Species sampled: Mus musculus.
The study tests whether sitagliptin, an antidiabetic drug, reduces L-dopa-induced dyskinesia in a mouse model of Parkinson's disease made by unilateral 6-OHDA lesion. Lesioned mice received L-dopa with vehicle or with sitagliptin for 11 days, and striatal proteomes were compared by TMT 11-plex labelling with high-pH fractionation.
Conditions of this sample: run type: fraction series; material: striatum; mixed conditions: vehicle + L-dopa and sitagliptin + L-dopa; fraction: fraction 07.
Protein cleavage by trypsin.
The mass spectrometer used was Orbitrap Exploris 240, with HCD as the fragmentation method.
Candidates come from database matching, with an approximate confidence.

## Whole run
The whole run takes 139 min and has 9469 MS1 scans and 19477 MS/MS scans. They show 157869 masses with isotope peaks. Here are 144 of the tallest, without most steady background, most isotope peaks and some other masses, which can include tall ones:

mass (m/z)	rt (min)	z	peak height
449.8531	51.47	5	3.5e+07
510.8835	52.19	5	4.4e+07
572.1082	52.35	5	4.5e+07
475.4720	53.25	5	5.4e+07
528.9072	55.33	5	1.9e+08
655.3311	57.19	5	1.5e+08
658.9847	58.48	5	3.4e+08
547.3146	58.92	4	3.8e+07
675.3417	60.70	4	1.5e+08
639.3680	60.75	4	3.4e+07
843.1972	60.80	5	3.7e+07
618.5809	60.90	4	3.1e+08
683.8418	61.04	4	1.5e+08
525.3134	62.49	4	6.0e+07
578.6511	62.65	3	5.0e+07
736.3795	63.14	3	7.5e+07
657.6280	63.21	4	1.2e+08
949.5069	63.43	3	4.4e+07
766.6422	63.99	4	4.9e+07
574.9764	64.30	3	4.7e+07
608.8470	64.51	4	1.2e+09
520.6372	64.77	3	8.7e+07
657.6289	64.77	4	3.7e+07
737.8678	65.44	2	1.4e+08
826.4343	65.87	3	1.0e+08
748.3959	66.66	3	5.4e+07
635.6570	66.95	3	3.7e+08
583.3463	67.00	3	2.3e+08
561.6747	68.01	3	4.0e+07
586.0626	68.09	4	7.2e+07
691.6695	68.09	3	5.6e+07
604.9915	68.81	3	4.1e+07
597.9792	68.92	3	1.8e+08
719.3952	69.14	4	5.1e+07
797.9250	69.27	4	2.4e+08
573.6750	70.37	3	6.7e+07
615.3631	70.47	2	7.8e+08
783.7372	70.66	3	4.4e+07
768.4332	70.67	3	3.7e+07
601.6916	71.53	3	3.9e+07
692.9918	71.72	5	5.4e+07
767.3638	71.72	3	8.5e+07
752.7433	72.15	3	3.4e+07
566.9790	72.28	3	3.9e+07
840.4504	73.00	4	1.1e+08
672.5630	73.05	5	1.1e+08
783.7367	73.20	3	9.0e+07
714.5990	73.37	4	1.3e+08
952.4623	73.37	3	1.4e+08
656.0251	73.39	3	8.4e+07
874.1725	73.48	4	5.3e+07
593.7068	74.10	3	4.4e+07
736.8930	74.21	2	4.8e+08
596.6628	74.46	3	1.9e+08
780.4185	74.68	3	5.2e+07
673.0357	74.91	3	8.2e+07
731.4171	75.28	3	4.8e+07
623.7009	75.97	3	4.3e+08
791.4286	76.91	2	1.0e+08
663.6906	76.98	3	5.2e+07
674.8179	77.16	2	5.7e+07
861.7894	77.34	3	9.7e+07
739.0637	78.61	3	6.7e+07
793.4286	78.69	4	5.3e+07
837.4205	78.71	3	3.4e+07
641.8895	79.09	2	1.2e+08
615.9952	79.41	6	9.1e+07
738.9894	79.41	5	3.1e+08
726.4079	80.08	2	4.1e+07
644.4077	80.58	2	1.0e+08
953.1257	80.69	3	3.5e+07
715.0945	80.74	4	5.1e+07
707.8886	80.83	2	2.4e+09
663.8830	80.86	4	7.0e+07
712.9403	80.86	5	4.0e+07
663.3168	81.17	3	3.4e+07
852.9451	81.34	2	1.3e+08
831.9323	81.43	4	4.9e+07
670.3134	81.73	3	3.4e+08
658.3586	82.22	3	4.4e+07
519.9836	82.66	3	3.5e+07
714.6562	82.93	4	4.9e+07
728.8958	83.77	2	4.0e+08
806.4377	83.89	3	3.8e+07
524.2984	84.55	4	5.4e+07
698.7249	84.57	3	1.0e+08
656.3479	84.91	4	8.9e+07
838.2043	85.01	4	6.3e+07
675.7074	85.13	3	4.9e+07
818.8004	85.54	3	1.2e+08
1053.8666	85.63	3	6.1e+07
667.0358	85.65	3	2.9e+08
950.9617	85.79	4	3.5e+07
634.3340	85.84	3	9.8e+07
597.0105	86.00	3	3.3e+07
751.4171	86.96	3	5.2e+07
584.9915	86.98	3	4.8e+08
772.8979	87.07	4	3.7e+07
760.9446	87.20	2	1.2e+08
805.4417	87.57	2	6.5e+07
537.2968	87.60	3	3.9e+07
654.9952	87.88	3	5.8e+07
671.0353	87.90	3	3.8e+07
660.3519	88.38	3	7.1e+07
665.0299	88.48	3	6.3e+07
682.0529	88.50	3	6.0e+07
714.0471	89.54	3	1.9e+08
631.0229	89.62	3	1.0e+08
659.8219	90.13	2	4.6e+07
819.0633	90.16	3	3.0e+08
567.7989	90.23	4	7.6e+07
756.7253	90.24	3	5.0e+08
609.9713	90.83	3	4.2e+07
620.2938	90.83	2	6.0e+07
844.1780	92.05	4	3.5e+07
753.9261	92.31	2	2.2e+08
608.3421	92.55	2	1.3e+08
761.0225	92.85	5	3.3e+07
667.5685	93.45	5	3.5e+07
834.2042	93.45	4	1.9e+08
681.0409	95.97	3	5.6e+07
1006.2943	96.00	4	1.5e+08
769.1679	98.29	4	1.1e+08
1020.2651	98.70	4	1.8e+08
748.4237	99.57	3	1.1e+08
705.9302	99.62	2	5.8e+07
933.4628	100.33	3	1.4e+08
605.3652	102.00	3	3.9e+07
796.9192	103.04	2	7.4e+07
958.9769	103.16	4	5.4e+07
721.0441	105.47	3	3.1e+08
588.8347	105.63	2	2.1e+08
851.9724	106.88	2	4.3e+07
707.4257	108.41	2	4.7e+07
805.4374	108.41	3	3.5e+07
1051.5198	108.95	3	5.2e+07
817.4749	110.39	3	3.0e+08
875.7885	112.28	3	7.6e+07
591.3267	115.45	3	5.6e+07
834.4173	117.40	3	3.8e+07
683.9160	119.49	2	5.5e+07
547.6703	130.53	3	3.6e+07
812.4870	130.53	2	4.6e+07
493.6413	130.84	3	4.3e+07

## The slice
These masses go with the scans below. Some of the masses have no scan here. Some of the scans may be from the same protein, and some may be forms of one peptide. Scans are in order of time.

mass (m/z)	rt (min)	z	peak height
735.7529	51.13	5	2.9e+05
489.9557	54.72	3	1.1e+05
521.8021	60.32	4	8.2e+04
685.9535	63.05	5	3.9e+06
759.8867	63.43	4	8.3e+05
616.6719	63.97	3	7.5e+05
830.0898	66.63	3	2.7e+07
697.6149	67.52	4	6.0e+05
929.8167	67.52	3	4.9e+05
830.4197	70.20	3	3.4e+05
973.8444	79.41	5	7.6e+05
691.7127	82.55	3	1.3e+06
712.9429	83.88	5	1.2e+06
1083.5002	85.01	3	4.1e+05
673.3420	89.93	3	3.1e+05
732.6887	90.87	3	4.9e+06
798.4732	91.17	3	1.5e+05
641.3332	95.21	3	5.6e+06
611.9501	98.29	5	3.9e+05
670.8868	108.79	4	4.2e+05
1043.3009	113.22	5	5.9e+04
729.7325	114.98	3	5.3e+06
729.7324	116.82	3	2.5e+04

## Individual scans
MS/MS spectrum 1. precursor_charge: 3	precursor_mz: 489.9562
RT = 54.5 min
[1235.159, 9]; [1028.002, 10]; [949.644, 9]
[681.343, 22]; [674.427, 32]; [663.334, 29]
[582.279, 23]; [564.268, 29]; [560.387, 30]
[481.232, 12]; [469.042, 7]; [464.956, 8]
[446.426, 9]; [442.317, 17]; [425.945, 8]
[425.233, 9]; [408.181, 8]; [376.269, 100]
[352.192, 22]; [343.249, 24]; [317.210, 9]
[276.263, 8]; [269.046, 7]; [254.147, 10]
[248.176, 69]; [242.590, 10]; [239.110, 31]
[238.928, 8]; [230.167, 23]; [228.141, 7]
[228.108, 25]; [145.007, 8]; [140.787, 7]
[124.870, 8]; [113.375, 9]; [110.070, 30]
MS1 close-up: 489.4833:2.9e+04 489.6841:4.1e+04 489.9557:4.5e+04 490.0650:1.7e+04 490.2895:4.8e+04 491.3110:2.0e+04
Candidates:
1. THIETVINALK(tmt) [firm]
From: AP-2 complex subunit alpha-2 (Ap2a2, P17427)
Assignments: 110.070 = imm H | 230.167 = intact tag | 239.110 = b_2+ | 352.192 = b_3+ | 376.269 = y_1+ | 481.232 = b_4+ | 560.387 = y_3+ | 564.268 = b_5-H2O+ | 582.279 = b_5+ | 663.334 = b_6-H2O+ | 674.427 = y_4+ | 681.343 = b_6+

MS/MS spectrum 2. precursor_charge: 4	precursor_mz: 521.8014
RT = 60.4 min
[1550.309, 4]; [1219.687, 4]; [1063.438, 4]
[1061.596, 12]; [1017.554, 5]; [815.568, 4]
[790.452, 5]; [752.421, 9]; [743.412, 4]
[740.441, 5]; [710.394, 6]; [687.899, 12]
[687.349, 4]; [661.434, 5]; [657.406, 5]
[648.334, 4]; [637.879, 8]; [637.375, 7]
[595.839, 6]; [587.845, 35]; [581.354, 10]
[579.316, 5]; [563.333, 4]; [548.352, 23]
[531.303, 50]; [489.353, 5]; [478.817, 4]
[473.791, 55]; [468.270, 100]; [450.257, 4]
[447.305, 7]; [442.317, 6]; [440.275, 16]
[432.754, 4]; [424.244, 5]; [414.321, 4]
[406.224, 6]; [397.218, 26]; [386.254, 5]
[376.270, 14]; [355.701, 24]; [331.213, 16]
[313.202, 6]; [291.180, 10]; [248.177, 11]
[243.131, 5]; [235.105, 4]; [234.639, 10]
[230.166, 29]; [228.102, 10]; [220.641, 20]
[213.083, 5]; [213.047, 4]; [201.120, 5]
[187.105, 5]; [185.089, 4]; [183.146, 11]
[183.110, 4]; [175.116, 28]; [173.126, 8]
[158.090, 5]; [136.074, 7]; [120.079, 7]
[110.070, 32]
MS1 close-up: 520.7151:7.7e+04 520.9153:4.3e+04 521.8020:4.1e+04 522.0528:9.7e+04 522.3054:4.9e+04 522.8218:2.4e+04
Candidates:
1. (tmt)-THIETVIN(deam)ALK(tmt)TER [firm]
From: AP-2 complex subunit alpha-2 (Ap2a2, P17427)
Assignments: 110.070 = imm H | 158.090 = y_1-NH3+ | 173.126 = internal TV-CO | 175.116 = y_1+ | 183.110 = internal TV-H2O | 201.120 = internal TV | 230.166 = intact tag | 234.639 = b_2++ | 243.131 = internal IE | 291.180 = b_3++ | 331.213 = b_1+ | 355.701 = b_4++ | 397.218 = b_5-H2O++ | 406.224 = b_5++ | 440.275 = a_2+ | 450.257 = b_2-H2O+ | 468.270 = b_2+ | 473.791 = y_6++ | 531.303 = y_7++ | 581.354 = b_3+ | 587.845 = y_8++ | 637.375 = y_9++ | 637.879 = y_9++ iso1 | 657.406 = internal N(deam)ALK(tmt) | 687.899 = y_10++ | 710.394 = b_4+ | 743.412 = y_11-H2O++ | 752.421 = y_11++ | 1061.596 = y_7+

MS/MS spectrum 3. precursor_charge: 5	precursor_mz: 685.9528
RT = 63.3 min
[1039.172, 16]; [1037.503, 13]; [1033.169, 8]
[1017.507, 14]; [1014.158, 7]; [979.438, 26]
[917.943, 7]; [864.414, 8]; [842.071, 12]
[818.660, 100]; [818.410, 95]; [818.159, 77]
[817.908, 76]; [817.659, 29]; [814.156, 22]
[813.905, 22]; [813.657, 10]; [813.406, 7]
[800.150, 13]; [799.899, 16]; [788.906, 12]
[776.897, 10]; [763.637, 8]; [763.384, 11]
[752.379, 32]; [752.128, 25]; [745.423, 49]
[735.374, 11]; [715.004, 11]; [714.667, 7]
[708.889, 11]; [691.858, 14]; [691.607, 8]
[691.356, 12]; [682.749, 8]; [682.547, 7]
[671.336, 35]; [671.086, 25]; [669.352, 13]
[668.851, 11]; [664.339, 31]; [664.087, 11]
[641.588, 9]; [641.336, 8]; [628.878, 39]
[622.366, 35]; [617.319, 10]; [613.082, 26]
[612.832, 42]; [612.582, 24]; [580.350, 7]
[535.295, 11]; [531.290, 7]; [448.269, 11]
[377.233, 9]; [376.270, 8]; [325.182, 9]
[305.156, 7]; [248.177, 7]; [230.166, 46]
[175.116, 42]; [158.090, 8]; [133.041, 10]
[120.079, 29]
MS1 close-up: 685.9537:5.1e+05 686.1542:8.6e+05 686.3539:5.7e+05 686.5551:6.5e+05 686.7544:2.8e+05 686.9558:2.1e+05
Candidates:
1. (tmt)-FASEAEDK(tmt)VREEC(cam)C(cam)PGK(tmt)PLNVFR [firm]
From: Leucine--tRNA ligase, cytoplasmic (Lars1, Q8BMJ2)
Assignments: 120.079 = imm F | 133.041 = imm C(cam) | 158.090 = y_1-NH3+ | 175.116 = y_1+ | 230.166 = intact tag | 305.156 = y_2-NH3+ | 325.182 = internal PLN | 377.233 = b_1+ | 448.269 = b_2+ | 531.290 = b_10+++ | 535.295 = y_4+ | 580.350 = y_8++ | 617.319 = b_12+++ | 628.878 = y_9++ | 664.339 = b_4+ | 668.851 = b_8++ | 669.352 = b_8++ iso1 | 682.547 = p-NH3^5 | 682.749 = p-NH3^5 iso1 | 708.889 = y_10++ | 735.374 = b_5+ | 745.423 = y_6+ | 788.906 = y_11++ | 864.414 = b_6+ | 917.943 = y_13++ | 979.438 = b_7+

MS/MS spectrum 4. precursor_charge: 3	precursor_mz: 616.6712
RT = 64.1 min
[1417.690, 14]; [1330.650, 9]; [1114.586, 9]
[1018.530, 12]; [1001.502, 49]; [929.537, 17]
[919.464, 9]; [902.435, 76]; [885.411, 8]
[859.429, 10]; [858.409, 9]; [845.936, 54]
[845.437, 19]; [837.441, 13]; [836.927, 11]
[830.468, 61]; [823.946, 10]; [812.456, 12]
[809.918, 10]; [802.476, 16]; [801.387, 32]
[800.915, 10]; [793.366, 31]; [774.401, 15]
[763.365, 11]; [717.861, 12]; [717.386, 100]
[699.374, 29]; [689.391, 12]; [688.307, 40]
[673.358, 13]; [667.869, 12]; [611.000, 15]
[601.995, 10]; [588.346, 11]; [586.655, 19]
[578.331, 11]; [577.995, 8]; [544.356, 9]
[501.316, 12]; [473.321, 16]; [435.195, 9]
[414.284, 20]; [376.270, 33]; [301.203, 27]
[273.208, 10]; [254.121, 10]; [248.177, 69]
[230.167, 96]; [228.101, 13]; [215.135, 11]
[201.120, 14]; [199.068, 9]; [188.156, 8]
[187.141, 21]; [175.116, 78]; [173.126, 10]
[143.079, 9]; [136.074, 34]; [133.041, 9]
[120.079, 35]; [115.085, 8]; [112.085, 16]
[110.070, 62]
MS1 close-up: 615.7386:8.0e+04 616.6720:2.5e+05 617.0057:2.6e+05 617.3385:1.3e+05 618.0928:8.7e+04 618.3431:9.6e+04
Candidates:
1. (tmt)-AISDTLVTINRMER [firm]
From: Islet cell autoantigen 1-like protein (Ica1l, Q3TY65)
Assignments: 112.085 = imm R-NH3 | 173.126 = internal IS-CO | 175.116 = y_1+ | 187.141 = internal TL-CO | 201.120 = internal IS | 215.135 = internal TL | 230.167 = intact tag | 273.208 = a_1+ | 301.203 = b_1+ | 414.284 = b_2+ | 435.195 = y_3+ | 473.321 = a_3+ | 501.316 = b_3+ | 611.000 = p-NH3+++ | 688.307 = y_5-NH3+ | 689.391 = a_5+ | 699.374 = b_5-H2O+ | 717.386 = b_5+ | 717.861 = y_12++ | 774.401 = y_13++ | 801.387 = y_6-NH3+ | 802.476 = a_6+ | 812.456 = b_6-H2O+ | 830.468 = b_6+ | 837.441 = b_13++ | 902.435 = y_7-NH3+ | 919.464 = y_7+ | 929.537 = b_7+ | 1001.502 = y_8-NH3+ | 1018.530 = y_8+ | 1114.586 = y_9-NH3+ | 1330.650 = y_11-NH3+ | 1417.690 = y_12-NH3+

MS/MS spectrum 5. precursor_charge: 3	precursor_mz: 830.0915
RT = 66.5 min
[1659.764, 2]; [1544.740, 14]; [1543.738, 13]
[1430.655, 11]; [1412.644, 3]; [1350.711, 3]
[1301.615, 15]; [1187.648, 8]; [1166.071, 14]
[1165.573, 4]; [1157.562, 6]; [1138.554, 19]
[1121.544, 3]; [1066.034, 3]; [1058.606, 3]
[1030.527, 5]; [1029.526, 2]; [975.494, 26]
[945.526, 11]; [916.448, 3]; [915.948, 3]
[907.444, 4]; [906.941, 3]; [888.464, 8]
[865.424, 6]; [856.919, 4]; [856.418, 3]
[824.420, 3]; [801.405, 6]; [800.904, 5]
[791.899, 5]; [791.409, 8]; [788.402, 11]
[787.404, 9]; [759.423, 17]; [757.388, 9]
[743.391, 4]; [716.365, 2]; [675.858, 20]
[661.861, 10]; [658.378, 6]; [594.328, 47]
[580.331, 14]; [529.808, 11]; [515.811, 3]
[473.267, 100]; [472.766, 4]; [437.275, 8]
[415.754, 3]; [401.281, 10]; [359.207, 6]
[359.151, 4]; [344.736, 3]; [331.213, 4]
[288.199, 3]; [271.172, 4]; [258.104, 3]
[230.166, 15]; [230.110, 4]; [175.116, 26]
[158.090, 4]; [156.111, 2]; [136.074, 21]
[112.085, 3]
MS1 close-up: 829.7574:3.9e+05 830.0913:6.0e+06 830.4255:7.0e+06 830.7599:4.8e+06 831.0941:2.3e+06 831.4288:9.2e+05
Candidates:
1. (tmt)-EK(tmt)NDIEYYSETQELLR [firm]
From: Ubiquitin carboxyl-terminal hydrolase CYLD (Cyld, Q80TQ2)
Assignments: 112.085 = imm R-NH3 | 136.074 = imm Y | 158.090 = y_1-NH3+ | 175.116 = y_1+ | 230.110 = internal TQ | 230.166 = intact tag | 258.104 = internal QE | 271.172 = y_2-NH3+ | 288.199 = y_2+ | 331.213 = a_1+ | 359.151 = internal ETQ | 359.207 = b_1+ | 401.281 = y_3+ | 415.754 = b_3++ | 473.267 = b_4++ | 529.808 = b_5++ | 594.328 = b_6++ | 658.378 = y_5+ | 675.858 = b_7++ | 757.388 = b_8++ | 759.423 = y_6+ | 791.899 = b_9-H2O++ | 800.904 = b_9++ | 801.405 = b_9++ iso1 | 824.420 = p-NH3+++ | 856.418 = b_10-H2O++ | 856.919 = b_10-NH3++ | 865.424 = b_10++ | 888.464 = y_7+ | 906.941 = b_11-H2O++ | 907.444 = b_11-H2O++ iso1 | 915.948 = b_11++ | 916.448 = b_11++ iso1 | 945.526 = b_4+ | 975.494 = y_8+ | 1058.606 = b_5+ | 1138.554 = y_9+ | 1187.648 = b_6+ | 1301.615 = y_10+ | 1350.711 = b_7+ | 1412.644 = y_11-H2O+ | 1430.655 = y_11+ | 1543.738 = y_12+ | 1544.740 = y_12+ iso1

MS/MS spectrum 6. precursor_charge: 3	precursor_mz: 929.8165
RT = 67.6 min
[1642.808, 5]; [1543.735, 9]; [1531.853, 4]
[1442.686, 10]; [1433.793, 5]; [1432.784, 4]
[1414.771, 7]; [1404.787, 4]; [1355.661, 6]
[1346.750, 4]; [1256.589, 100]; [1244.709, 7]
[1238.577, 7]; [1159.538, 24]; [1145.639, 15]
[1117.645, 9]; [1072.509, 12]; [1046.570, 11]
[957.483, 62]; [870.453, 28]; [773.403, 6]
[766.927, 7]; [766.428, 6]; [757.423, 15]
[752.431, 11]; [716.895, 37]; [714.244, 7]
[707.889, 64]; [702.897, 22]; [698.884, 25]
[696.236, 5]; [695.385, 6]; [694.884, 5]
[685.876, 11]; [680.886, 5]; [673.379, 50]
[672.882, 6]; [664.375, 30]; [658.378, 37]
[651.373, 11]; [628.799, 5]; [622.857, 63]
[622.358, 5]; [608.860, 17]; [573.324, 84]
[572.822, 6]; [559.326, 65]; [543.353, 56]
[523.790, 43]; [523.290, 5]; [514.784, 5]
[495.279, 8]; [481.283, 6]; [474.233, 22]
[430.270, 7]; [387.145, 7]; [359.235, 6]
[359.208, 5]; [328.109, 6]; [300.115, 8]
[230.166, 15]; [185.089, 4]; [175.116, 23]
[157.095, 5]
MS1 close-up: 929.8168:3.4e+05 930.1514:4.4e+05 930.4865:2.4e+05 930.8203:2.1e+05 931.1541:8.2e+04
Candidates:
1. (tmt)-EDK(tmt)GTGVVTSVPSDSPDDLAALR [firm]
From: Leucine--tRNA ligase, cytoplasmic (Lars1, Q8BMJ2)
Assignments: 157.095 = internal GV | 175.116 = y_1+ | 185.089 = internal PS | 230.166 = intact tag | 300.115 = internal PSD | 328.109 = internal PDD | 359.208 = b_1+ | 359.235 = y_3+ | 387.145 = internal PSDS | 430.270 = y_4+ | 474.233 = b_2+ | 495.279 = b_5++ | 514.784 = b_6-H2O++ | 523.790 = b_6++ | 543.353 = y_5+ | 573.324 = b_7++ | 622.857 = b_8++ | 628.799 = y_12++ | 658.378 = y_6+ | 664.375 = b_9-H2O++ | 673.379 = b_9++ | 707.889 = b_10-H2O++ | 716.895 = b_10++ | 757.423 = b_11-H2O++ | 766.428 = b_11++ | 766.927 = b_11++ iso1 | 773.403 = y_7+ | 870.453 = y_8+ | 957.483 = y_9+ | 1046.570 = b_6+ | 1072.509 = y_10+ | 1117.645 = a_7+ | 1145.639 = b_7+ | 1159.538 = y_11+ | 1238.577 = y_12-H2O+ | 1244.709 = b_8+ | 1256.589 = y_12+ | 1355.661 = y_13+ | 1404.787 = a_10+ | 1414.771 = b_10-H2O+ | 1432.784 = b_10+ | 1433.793 = b_10+ iso1 | 1442.686 = y_14+ | 1531.853 = b_11+ | 1543.735 = y_15+ | 1642.808 = y_16+

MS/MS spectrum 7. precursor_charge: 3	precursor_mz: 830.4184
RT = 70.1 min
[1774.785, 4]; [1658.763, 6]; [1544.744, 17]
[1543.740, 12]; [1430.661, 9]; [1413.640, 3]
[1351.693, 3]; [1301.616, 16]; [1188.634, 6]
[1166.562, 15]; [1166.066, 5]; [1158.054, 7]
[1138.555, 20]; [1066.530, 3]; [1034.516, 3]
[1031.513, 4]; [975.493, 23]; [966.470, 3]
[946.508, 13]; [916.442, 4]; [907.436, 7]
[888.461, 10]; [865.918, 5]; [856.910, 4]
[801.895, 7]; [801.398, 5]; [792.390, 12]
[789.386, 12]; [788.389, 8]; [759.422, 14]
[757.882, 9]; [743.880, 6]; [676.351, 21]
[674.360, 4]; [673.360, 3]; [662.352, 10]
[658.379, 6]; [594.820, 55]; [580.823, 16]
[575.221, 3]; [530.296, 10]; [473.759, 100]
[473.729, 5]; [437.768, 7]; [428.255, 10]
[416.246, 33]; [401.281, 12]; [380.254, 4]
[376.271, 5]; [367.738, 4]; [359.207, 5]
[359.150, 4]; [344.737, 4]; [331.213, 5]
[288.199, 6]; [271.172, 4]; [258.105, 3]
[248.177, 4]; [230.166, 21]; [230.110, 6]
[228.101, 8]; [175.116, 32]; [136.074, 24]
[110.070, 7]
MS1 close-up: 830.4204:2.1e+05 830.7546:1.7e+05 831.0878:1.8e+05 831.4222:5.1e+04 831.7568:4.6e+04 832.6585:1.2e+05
Relative to scan 5, this peptide measures about 0.98 Da heavier. Shared peaks include scan 5's y_5+, y_6+, y_7+, y_8+, y_9+, y_10+, y_11+ and y_12+. Shifted by that mass, divided by the ion's charge: scan 5's b_3++ to 416.246, b_4+ to 946.508, b_4++ to 473.759, b_5++ to 530.296, b_6+ to 1188.634.
Candidates:
1. (tmt)-EK(tmt)N(deam)DIEYYSETQELLR [firm]
From: Ubiquitin carboxyl-terminal hydrolase CYLD (Cyld, Q80TQ2)
Assignments: 136.074 = imm Y | 175.116 = y_1+ | 230.110 = internal TQ | 230.166 = intact tag | 258.105 = internal QE | 271.172 = y_2-NH3+ | 288.199 = y_2+ | 331.213 = a_1+ | 359.150 = internal ETQ | 359.207 = b_1+ | 401.281 = y_3+ | 416.246 = b_3++ | 473.759 = b_4++ | 530.296 = b_5++ | 594.820 = b_6++ | 658.379 = y_5+ | 676.351 = b_7++ | 757.882 = b_8++ | 759.422 = y_6+ | 792.390 = b_9-H2O++ | 801.398 = b_9++ | 801.895 = b_9++ iso1 | 856.910 = b_10-H2O++ | 865.918 = b_10++ | 888.461 = y_7+ | 907.436 = b_11-H2O++ | 916.442 = b_11++ | 946.508 = b_4+ | 975.493 = y_8+ | 1138.555 = y_9+ | 1188.634 = b_6+ | 1301.616 = y_10+ | 1351.693 = b_7+ | 1413.640 = y_11-NH3+ | 1430.661 = y_11+ | 1543.740 = y_12+ | 1544.744 = y_12+ iso1 | 1658.763 = y_13+

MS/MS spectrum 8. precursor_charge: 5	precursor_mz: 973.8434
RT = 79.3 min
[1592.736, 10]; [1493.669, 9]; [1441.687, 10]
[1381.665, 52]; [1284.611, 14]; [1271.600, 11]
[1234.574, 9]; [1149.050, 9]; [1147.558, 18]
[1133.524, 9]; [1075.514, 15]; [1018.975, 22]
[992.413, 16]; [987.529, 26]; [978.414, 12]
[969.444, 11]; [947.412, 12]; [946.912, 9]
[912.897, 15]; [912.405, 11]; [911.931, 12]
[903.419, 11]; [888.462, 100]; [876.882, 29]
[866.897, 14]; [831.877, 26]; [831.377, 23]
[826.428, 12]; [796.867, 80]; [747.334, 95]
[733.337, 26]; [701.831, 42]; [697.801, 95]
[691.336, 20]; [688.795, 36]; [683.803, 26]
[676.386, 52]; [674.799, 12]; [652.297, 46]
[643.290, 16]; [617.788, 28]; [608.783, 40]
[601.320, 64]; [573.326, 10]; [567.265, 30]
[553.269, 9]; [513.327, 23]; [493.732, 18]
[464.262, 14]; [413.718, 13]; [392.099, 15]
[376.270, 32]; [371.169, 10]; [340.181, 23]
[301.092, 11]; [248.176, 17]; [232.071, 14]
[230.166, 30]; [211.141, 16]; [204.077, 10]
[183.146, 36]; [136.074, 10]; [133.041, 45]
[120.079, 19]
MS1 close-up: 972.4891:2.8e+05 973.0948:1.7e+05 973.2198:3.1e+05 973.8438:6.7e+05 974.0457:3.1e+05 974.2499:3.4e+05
Candidates:
1. (tmt)-AYHPQC(cam)FTC(cam)VVC(cam)AC(cam)PLEGTSFIVDQANQPHC(cam)VPDYHK(tmt) as its M+1 isotope [firm]
From: Zyxin (Zyx, Q62523)
Assignments: 120.079 = imm F | 133.041 = imm C(cam) | 136.074 = imm Y | 183.146 = internal PL-CO | 204.077 = internal C(cam)A-CO | 211.141 = internal PL | 230.166 = intact tag | 232.071 = internal C(cam)A | 340.181 = internal PLE | 371.169 = internal C(cam)PL | 376.270 = y_1+ | 392.099 = internal C(cam)AC(cam) | 413.718 = b_5++ | 464.262 = b_2+ | 493.732 = b_6++ | 513.327 = y_2+ | 567.265 = b_7++ | 573.326 = a_3+ | 601.320 = b_3+ | 608.783 = b_8-H2O++ | 617.788 = b_8++ | 676.386 = y_3+ | 688.795 = b_9-H2O++ | 691.336 = y_9++ | 697.801 = b_9++ | 747.334 = b_10++ | 796.867 = b_11++ | 826.428 = b_5+ | 876.882 = b_12++ | 888.462 = y_5+ | 903.419 = y_13-NH3++ | 911.931 = y_13++ | 912.405 = b_13++ | 969.444 = y_14++ | 987.529 = y_6+ | 992.413 = b_14++ | 1018.975 = y_15++ | 1075.514 = y_16++ | 1133.524 = b_7+ | 1147.558 = y_7+ | 1149.050 = y_17++ | 1234.574 = b_8+ | 1271.600 = y_20++ | 1284.611 = y_8+ | 1381.665 = y_9+ | 1493.669 = b_10+ | 1592.736 = b_11+

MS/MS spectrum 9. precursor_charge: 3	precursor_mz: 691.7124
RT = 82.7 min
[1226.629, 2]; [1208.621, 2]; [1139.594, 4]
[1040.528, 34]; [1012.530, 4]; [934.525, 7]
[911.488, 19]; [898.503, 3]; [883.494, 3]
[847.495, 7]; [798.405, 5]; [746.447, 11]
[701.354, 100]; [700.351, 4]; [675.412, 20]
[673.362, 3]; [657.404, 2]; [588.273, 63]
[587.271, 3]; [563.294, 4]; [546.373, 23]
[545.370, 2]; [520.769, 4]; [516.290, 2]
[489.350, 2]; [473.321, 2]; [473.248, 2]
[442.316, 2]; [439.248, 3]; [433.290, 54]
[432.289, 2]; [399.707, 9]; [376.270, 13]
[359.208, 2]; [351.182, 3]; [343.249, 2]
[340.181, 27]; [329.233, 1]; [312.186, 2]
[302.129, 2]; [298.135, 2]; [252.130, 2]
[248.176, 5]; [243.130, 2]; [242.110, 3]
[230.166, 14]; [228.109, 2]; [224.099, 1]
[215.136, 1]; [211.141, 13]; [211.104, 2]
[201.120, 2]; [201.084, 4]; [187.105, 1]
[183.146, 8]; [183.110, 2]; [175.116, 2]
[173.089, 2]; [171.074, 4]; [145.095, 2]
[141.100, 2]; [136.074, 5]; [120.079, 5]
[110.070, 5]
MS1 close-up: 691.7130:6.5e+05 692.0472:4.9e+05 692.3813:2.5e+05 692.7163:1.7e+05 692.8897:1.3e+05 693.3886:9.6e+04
Candidates:
1. (tmt)-ENDIPLEVSTAELGK(tmt) [firm]
From: FYVE, RhoGEF and PH domain-containing protein 4 (Fgd4, Q91ZT5)
Assignments: 145.095 = internal TA-CO | 173.089 = internal TA | 183.146 = internal IP-CO | 187.105 = internal VS | 201.084 = internal AE | 211.141 = internal IP | 215.136 = internal LE-CO | 230.166 = intact tag | 243.130 = internal LE | 302.129 = internal TAE | 340.181 = internal PLE | 359.208 = b_1+ | 376.270 = y_1+ | 433.290 = y_2+ | 439.248 = internal DIPL | 473.248 = b_2+ | 546.373 = y_3+ | 588.273 = b_3+ | 657.404 = y_4-H2O+ | 673.362 = a_4+ | 675.412 = y_4+ | 701.354 = b_4+ | 746.447 = y_5+ | 798.405 = b_5+ | 847.495 = y_6+ | 883.494 = a_6+ | 911.488 = b_6+ | 934.525 = y_7+ | 1012.530 = a_7+ | 1040.528 = b_7+ | 1139.594 = b_8+ | 1208.621 = b_9-H2O+ | 1226.629 = b_9+

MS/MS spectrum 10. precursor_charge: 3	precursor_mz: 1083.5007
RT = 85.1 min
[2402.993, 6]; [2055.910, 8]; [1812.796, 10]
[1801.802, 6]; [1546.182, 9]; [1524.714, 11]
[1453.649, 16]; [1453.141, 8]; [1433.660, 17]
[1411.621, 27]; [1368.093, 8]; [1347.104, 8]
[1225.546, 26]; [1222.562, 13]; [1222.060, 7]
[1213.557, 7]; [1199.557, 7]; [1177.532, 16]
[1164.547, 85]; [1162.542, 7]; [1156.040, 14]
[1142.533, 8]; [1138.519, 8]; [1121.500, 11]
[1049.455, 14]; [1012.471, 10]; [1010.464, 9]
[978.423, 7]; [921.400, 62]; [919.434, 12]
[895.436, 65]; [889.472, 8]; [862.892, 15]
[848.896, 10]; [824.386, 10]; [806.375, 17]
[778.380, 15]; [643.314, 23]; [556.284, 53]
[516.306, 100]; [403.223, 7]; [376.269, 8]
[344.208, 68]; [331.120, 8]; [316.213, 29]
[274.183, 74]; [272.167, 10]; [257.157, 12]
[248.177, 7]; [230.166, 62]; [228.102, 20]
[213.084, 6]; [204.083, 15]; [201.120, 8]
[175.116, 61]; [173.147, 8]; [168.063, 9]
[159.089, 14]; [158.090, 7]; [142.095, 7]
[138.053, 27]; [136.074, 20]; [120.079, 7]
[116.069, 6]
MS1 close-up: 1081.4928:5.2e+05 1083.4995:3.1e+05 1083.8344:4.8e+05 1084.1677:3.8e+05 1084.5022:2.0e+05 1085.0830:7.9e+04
Candidates:
1. (tmt)-NPDSYN(deam)GAIRENYIWSQDYTDLEVR [firm]
From: NudC domain-containing protein 3 (Nudcd3, Q8R1N4)
Assignments: 136.074 = imm Y | 158.090 = y_1-NH3+ | 159.089 = imm W | 175.116 = y_1+ | 213.084 = internal PD | 230.166 = intact tag | 257.157 = y_2-NH3+ | 274.183 = y_2+ | 316.213 = a_1+ | 331.120 = internal SQD | 344.208 = b_1+ | 403.223 = y_3+ | 516.306 = y_4+ | 556.284 = b_3+ | 643.314 = b_4+ | 778.380 = a_5+ | 806.375 = b_5+ | 862.892 = b_13++ | 895.436 = y_7+ | 919.434 = b_14++ | 921.400 = b_6+ | 978.423 = b_7+ | 1010.464 = y_8+ | 1012.471 = b_15++ | 1049.455 = b_8+ | 1121.500 = y_9-NH3+ | 1138.519 = y_9+ | 1156.040 = y_19-NH3++ | 1162.542 = b_9+ | 1164.547 = y_19++ | 1177.532 = b_18++ | 1213.557 = y_20-NH3++ | 1222.060 = y_20++ | 1222.562 = y_20++ iso1 | 1225.546 = y_10+ | 1347.104 = y_22++ | 1411.621 = y_11+ | 1453.141 = y_24++ | 1453.649 = y_24++ iso1 | 1524.714 = y_12+ | 1801.802 = y_14+

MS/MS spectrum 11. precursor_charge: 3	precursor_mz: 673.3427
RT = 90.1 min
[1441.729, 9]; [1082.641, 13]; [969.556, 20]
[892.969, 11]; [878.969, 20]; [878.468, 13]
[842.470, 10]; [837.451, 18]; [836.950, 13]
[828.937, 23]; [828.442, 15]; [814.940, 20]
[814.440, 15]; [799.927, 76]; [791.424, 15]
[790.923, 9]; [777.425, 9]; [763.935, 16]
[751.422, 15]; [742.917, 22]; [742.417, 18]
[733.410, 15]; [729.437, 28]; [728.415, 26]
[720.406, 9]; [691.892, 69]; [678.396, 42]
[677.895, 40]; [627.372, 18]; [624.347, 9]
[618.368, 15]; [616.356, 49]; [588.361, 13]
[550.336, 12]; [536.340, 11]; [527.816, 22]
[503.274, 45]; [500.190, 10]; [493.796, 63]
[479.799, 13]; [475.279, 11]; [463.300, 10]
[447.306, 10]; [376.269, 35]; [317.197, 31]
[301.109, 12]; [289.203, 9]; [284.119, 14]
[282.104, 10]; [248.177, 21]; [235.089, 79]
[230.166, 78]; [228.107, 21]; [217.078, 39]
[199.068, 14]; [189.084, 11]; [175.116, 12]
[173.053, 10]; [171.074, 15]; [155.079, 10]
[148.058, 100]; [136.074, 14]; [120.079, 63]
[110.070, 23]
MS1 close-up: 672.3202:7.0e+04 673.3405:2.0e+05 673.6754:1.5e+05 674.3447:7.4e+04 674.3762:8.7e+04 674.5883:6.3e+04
Candidates:
1. (tmt)-SWILTRLPGETDGQSE [firm]
From: Lysophospholipase-like protein 1 (Lyplal1, Q3UFF7)
Assignments: 148.058 = y_1+ | 155.079 = internal PG | 173.053 = internal DG | 217.078 = y_2-H2O+ | 230.166 = intact tag | 235.089 = y_2+ | 284.119 = internal PGE | 289.203 = a_1+ | 301.109 = internal DGQ | 317.197 = b_1+ | 475.279 = a_2+ | 493.796 = b_6++ | 500.190 = internal PGETD | 503.274 = b_2+ | 550.336 = b_7++ | 588.361 = a_3+ | 616.356 = b_3+ | 618.368 = b_9-H2O++ | 627.372 = b_9++ | 691.892 = b_10++ | 729.437 = b_4+ | 733.410 = b_11-H2O++ | 742.417 = b_11++ | 742.917 = b_11++ iso1 | 790.923 = b_12-H2O++ | 791.424 = b_12-H2O++ iso1 | 799.927 = b_12++ | 828.442 = b_13++ | 828.937 = b_13++ iso1 | 969.556 = b_6-NH3+ | 1082.641 = b_7-NH3+

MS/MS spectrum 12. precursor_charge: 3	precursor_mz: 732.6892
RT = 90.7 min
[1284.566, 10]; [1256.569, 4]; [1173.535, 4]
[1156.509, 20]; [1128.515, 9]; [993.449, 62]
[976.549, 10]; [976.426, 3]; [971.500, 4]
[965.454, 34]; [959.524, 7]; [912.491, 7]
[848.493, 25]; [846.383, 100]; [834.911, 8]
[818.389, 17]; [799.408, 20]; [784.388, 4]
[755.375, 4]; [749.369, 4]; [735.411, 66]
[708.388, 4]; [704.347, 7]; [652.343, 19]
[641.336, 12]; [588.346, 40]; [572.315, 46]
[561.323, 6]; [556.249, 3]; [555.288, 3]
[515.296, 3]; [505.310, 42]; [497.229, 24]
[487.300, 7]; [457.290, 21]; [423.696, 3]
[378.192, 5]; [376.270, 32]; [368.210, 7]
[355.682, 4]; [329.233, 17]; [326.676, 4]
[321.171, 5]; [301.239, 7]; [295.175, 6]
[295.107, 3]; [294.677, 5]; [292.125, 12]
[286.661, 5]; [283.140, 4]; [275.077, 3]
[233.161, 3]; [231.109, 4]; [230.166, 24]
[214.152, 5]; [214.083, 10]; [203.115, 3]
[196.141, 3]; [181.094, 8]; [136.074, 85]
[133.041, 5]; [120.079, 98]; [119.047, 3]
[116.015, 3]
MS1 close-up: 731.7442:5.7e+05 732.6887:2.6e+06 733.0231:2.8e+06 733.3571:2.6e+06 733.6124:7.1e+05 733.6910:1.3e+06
Candidates:
1. (tmt)-VQDC(cam)NFYQIFM(ox)EK(tmt) [firm]
From: Ubiquitin carboxyl-terminal hydrolase CYLD (Cyld, Q80TQ2)
Assignments: 120.079 = imm F | 133.041 = imm C(cam) | 136.074 = imm Y | 230.166 = intact tag | 275.077 = internal C(cam)N | 292.125 = internal YQ | 294.677 = y_3-CH4SO++ | 295.107 = internal FM(ox) | 301.239 = a_1+ | 326.676 = y_3++ | 329.233 = b_1+ | 376.270 = y_1+ | 457.290 = b_2+ | 487.300 = y_2-H2O+ | 505.310 = y_2+ | 555.288 = b_3-NH3+ | 572.315 = b_3+ | 588.346 = y_3-CH4SO+ | 652.343 = y_3+ | 735.411 = y_4-CH4SO+ | 799.408 = y_4+ | 818.389 = a_5+ | 846.383 = b_5+ | 848.493 = y_5-CH4SO+ | 912.491 = y_5+ | 965.454 = a_6+ | 976.426 = b_6-NH3+ | 976.549 = y_6-CH4SO+ | 993.449 = b_6+ | 1128.515 = a_7+ | 1156.509 = b_7+ | 1256.569 = a_8+ | 1284.566 = b_8+

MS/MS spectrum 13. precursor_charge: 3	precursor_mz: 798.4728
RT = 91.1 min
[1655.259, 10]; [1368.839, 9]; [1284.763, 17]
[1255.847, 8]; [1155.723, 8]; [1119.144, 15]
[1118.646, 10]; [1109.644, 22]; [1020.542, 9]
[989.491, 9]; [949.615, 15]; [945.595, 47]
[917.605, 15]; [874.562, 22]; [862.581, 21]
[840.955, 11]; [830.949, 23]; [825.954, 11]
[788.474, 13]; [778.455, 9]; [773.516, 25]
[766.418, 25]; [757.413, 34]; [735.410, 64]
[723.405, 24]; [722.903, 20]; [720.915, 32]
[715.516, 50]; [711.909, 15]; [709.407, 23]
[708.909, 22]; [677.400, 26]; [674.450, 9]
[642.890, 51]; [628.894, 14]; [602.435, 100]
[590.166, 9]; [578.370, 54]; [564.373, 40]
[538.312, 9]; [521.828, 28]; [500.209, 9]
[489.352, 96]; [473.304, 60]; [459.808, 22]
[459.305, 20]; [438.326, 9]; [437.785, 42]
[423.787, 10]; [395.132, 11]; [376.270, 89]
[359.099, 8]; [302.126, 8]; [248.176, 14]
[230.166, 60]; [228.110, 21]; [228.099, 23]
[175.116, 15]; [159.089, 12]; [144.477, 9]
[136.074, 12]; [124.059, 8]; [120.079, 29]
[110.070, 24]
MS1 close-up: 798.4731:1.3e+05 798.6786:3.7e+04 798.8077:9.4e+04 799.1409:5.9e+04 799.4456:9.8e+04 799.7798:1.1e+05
Candidates:
1. (tmt)-SK(tmt)VTAPLEC(cam)SFLLLK(tmt) [firm]
From: Zinc finger TRAF-type-containing protein 1 (Zftraf1, P0DW87)
Assignments: 120.079 = imm F | 230.166 = intact tag | 376.270 = y_1+ | 395.132 = internal C(cam)SF | 437.785 = b_4++ | 473.304 = b_5++ | 489.352 = y_2+ | 500.209 = internal PLEC(cam) | 521.828 = b_6++ | 578.370 = b_7++ | 602.435 = y_3+ | 642.890 = b_8++ | 674.450 = b_2+ | 715.516 = y_4+ | 722.903 = b_9++ | 723.405 = b_9++ iso1 | 757.413 = b_10-H2O++ | 766.418 = b_10++ | 773.516 = b_3+ | 830.949 = b_11-H2O++ | 862.581 = y_5+ | 874.562 = b_4+ | 917.605 = a_5+ | 945.595 = b_5+ | 949.615 = y_6+ | 1109.644 = y_7+ | 1155.723 = b_7+ | 1284.763 = b_8+

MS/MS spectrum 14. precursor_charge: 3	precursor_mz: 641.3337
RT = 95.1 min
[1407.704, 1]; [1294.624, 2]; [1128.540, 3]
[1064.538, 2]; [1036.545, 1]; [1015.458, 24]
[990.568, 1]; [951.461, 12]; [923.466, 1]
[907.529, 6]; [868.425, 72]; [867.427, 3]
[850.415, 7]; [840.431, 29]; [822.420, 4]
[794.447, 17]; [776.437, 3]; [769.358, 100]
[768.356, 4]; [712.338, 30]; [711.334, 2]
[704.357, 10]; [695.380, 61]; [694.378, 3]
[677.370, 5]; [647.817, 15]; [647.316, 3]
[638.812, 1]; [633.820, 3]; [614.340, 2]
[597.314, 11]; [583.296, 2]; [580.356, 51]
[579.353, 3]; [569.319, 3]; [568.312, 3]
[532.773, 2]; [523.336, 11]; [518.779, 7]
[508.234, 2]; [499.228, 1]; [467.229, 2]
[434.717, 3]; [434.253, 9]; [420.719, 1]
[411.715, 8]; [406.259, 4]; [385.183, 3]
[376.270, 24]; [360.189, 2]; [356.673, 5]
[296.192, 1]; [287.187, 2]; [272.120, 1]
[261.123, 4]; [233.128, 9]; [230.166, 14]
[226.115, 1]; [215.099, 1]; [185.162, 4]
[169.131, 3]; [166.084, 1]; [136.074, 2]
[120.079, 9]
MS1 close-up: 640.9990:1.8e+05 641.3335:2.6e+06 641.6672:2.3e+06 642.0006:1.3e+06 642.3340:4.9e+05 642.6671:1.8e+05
Candidates:
1. (tmt)-GFYDGVM(ox)LVDGFK(tmt) [firm]
From: Leucine--tRNA ligase, cytoplasmic (Lars1, Q8BMJ2)
Assignments: 120.079 = imm F | 136.074 = imm Y | 215.099 = internal VD | 230.166 = intact tag | 233.128 = internal M(ox)L-CO | 261.123 = internal M(ox)L | 272.120 = internal DGV | 287.187 = b_1+ | 360.189 = internal VM(ox)L | 376.270 = y_1+ | 406.259 = a_2+ | 434.253 = b_2+ | 518.779 = y_7-H2O++ | 523.336 = y_2+ | 568.312 = y_8-H2O++ | 569.319 = a_3+ | 580.356 = y_3+ | 597.314 = b_3+ | 677.370 = y_4-H2O+ | 695.380 = y_4+ | 712.338 = b_4+ | 769.358 = b_5+ | 776.437 = y_5-H2O+ | 794.447 = y_5+ | 840.431 = a_6+ | 850.415 = b_6-H2O+ | 868.425 = b_6+ | 907.529 = y_6+ | 951.461 = b_7-CH4SO+ | 990.568 = y_7-CH4SO+ | 1015.458 = b_7+ | 1036.545 = y_7-H2O+ | 1064.538 = b_8-CH4SO+ | 1128.540 = b_8+

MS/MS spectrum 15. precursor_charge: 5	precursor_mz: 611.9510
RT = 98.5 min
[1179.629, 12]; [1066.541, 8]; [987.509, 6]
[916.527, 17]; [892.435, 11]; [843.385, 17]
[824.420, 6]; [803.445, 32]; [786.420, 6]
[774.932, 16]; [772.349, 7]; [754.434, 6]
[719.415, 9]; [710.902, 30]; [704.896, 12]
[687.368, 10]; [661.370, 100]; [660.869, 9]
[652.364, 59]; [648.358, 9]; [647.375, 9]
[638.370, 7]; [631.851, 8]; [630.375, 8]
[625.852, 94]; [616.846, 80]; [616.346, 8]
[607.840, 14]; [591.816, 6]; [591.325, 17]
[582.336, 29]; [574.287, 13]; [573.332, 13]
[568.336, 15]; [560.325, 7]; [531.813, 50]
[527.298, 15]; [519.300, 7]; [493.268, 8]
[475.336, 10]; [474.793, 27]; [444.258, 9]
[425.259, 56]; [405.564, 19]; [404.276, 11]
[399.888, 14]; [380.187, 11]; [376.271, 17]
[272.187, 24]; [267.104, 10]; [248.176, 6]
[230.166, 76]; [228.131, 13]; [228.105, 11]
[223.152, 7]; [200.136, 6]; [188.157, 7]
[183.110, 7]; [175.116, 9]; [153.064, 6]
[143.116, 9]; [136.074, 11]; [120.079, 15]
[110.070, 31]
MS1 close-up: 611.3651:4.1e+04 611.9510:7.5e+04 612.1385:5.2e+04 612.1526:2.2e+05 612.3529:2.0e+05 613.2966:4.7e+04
Candidates: no confident match

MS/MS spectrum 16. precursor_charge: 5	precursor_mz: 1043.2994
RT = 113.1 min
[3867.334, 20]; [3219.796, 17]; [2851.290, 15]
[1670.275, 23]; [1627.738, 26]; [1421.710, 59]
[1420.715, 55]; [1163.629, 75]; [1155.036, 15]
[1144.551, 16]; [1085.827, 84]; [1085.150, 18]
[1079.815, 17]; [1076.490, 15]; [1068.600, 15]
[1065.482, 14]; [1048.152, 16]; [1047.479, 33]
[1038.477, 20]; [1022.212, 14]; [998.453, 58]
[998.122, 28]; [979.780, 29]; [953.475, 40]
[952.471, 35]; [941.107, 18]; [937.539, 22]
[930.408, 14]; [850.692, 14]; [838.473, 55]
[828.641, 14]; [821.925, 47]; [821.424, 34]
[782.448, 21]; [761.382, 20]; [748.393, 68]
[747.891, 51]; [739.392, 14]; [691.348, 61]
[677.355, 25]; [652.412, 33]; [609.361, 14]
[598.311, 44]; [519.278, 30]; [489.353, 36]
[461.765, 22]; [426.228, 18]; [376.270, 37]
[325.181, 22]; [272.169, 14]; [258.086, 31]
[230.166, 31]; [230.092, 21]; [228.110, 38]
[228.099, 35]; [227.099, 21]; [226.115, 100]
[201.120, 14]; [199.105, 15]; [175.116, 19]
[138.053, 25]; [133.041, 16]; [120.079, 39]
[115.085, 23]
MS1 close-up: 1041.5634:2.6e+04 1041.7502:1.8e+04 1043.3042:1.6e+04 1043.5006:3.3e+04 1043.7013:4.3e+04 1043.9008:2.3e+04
Candidates:
1. (tmt)-YGK(tmt)DDSAWLFFDSMADRDGGQN(deam)GFNIPQVTPC(cam)PEVGEYLK(tmt) [tentative]
2. (tmt)-YGK(tmt)DDSAWLFFDSMADRDGGQNGFN(deam)IPQVTPC(cam)PEVGEYLK(tmt) [speculative]
3. (tmt)-YGK(tmt)DDSAWLFFDSMADRDGGQNGFNIPQVTPC(cam)PEVGEYLK(tmt) as its M+1 isotope [speculative]
From: Ubiquitin carboxyl-terminal hydrolase CYLD (Cyld, Q80TQ2), if the peptide is right
Assignments for the first candidate: 120.079 = imm F | 133.041 = imm C(cam) | 199.105 = internal TP | 201.120 = internal VT | 226.115 = internal PQ | 227.099 = internal PE | 230.092 = internal PC(cam)-CO | 230.166 = intact tag | 258.086 = internal PC(cam) | 325.181 = internal NIP | 376.270 = y_1+ | 426.228 = internal PQVT | 461.765 = b_4++ | 489.353 = y_2+ | 519.278 = b_5++ | 598.311 = b_7++ | 652.412 = y_3+ | 691.348 = b_8++ | 747.891 = b_9++ | 748.393 = b_9++ iso1 | 761.382 = y_11++ | 821.424 = b_10++ | 821.925 = b_10++ iso1 | 838.473 = y_5+ | 937.539 = y_6+ | 941.107 = b_21+++ | 952.471 = b_12++ | 998.453 = b_23+++ | 1047.479 = b_24+++ | 1163.629 = y_8+ | 1420.715 = y_10+ | 1421.710 = y_10+ iso1 | 1627.738 = b_25++

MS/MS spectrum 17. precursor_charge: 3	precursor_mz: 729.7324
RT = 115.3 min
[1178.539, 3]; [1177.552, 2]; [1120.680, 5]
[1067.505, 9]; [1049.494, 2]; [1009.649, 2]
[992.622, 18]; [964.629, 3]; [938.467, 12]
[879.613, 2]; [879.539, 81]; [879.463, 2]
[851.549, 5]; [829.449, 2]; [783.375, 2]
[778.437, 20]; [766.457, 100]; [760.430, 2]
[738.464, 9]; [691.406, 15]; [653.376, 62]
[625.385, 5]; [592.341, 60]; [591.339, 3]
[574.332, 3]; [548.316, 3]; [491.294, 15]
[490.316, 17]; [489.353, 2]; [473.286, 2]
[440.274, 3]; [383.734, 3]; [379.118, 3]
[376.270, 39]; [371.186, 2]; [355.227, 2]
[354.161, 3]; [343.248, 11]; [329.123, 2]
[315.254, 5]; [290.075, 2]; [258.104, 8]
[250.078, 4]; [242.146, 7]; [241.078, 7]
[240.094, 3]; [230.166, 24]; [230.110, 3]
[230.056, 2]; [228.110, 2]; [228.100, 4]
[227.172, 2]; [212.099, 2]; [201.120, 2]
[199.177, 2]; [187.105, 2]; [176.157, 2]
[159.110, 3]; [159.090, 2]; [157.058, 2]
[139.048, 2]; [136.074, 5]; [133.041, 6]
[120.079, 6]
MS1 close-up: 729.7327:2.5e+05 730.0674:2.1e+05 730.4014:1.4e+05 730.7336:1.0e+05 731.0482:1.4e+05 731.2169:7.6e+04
Candidates:
1. (tmt)-IFYLLLQEC(cam)SVTDK(tmt) [firm]
From: Ubiquitin carboxyl-terminal hydrolase CYLD (Cyld, Q80TQ2)
Assignments: 120.079 = imm F | 133.041 = imm C(cam) | 136.074 = imm Y | 159.110 = internal SV-CO | 187.105 = internal SV | 199.177 = internal LL-CO | 201.120 = internal VT | 227.172 = internal LL | 230.110 = internal QE-CO | 230.166 = intact tag | 240.094 = internal QE-H2O | 242.146 = internal LQ | 258.104 = internal QE | 290.075 = internal EC(cam) | 315.254 = a_1+ | 343.248 = b_1+ | 355.227 = internal LLQ | 371.186 = internal LQE | 376.270 = y_1+ | 473.286 = y_2-H2O+ | 490.316 = b_2+ | 491.294 = y_2+ | 574.332 = y_3-H2O+ | 592.341 = y_3+ | 625.385 = a_3+ | 653.376 = b_3+ | 691.406 = y_4+ | 738.464 = a_4+ | 760.430 = y_5-H2O+ | 766.457 = b_4+ | 778.437 = y_5+ | 851.549 = a_5+ | 879.539 = b_5+ | 938.467 = y_6+ | 964.629 = a_6+ | 992.622 = b_6+ | 1049.494 = y_7-H2O+ | 1067.505 = y_7+ | 1120.680 = b_7+ | 1177.552 = y_8-H2O+ | 1178.539 = y_8-NH3+

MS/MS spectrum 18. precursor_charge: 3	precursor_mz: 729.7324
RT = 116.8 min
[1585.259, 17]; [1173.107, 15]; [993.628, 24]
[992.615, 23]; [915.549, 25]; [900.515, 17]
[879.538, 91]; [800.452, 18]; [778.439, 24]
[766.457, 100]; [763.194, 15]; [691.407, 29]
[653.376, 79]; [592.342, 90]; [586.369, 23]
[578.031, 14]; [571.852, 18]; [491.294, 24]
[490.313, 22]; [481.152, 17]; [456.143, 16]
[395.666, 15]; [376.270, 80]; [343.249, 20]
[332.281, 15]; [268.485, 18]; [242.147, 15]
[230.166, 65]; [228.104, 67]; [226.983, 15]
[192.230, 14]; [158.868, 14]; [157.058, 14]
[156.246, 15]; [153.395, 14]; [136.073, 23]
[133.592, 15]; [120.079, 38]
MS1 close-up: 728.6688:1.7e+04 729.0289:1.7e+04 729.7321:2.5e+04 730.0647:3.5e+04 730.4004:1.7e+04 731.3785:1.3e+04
Same precursor as scan 17, but 2 min later. Shared peaks include that scan's b_4+, b_5+, b_6+, y_1+, y_2+, y_3+, y_4+ and y_5+.
Candidates:
1. (tmt)-IFYLLLQEC(cam)SVTDK(tmt) [firm]
From: Ubiquitin carboxyl-terminal hydrolase CYLD (Cyld, Q80TQ2)
Assignments: 120.079 = imm F | 136.073 = imm Y | 230.166 = intact tag | 242.147 = internal LQ | 343.249 = b_1+ | 376.270 = y_1+ | 490.313 = b_2+ | 491.294 = y_2+ | 592.342 = y_3+ | 653.376 = b_3+ | 691.407 = y_4+ | 766.457 = b_4+ | 778.439 = y_5+ | 879.538 = b_5+ | 992.615 = b_6+

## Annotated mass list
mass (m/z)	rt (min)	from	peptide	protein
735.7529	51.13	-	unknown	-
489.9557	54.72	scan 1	THIETVINALK(tmt)	Ap2a2
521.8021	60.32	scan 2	(tmt)-THIETVIN(deam)ALK(tmt)TER	Ap2a2
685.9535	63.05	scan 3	(tmt)-FASEAEDK(tmt)VREEC(cam)C(cam)PGK(tmt)PLNVFR	Lars1
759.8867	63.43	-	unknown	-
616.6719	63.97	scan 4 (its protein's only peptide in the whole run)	(tmt)-AISDTLVTINRMER	Ica1l (rests on one peptide)
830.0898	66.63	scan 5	(tmt)-EK(tmt)NDIEYYSETQELLR	Cyld
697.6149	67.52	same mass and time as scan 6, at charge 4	(tmt)-EDK(tmt)GTGVVTSVPSDSPDDLAALR	Lars1
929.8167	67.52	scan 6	(tmt)-EDK(tmt)GTGVVTSVPSDSPDDLAALR	Lars1
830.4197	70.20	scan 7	(tmt)-EK(tmt)N(deam)DIEYYSETQELLR	Cyld
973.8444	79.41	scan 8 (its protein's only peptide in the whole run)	(tmt)-AYHPQC(cam)FTC(cam)VVC(cam)AC(cam)PLEGTSFIVDQANQPHC(cam)VPDYHK(tmt) as its M+1 isotope	Zyx (rests on one peptide)
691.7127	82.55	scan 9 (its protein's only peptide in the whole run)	(tmt)-ENDIPLEVSTAELGK(tmt)	Fgd4 (rests on one peptide)
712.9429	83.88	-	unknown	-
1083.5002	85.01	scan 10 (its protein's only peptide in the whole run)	(tmt)-NPDSYN(deam)GAIRENYIWSQDYTDLEVR	Nudcd3 (rests on one peptide)
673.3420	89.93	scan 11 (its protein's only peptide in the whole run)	(tmt)-SWILTRLPGETDGQSE	Lyplal1 (rests on one peptide)
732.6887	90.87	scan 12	(tmt)-VQDC(cam)NFYQIFM(ox)EK(tmt)	Cyld
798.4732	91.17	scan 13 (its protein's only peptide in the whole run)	(tmt)-SK(tmt)VTAPLEC(cam)SFLLLK(tmt)	Zftraf1 (rests on one peptide)
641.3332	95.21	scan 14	(tmt)-GFYDGVM(ox)LVDGFK(tmt)	Lars1
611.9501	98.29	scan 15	unknown	-
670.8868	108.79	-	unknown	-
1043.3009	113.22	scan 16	(tmt)-YGK(tmt)DDSAWLFFDSMADRDGGQN(deam)GFNIPQVTPC(cam)PEVGEYLK(tmt) (uncertain)	Cyld, if the peptide is right
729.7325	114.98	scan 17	(tmt)-IFYLLLQEC(cam)SVTDK(tmt)	Cyld
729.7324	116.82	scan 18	(tmt)-IFYLLLQEC(cam)SVTDK(tmt)	Cyld

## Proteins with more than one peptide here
- Scans 1 and 2: 2 peptides of AP-2 complex subunit alpha-2 (Ap2a2, P17427). These scans cover residues 367-380 of its 938 residues.
- Scans 3, 6 and 14: 3 peptides of Leucine--tRNA ligase, cytoplasmic (Lars1, Q8BMJ2). These scans cover residues 384-406, 473-485 and 1042-1064 of its 1178 residues.
- Scans 5, 7, 12, 17 and 18: 3 peptides of Ubiquitin carboxyl-terminal hydrolase CYLD (Cyld, Q80TQ2). These scans cover residues 20-33, 622-637 and 705-717 of its 952 residues. Scan 16 may belong here too.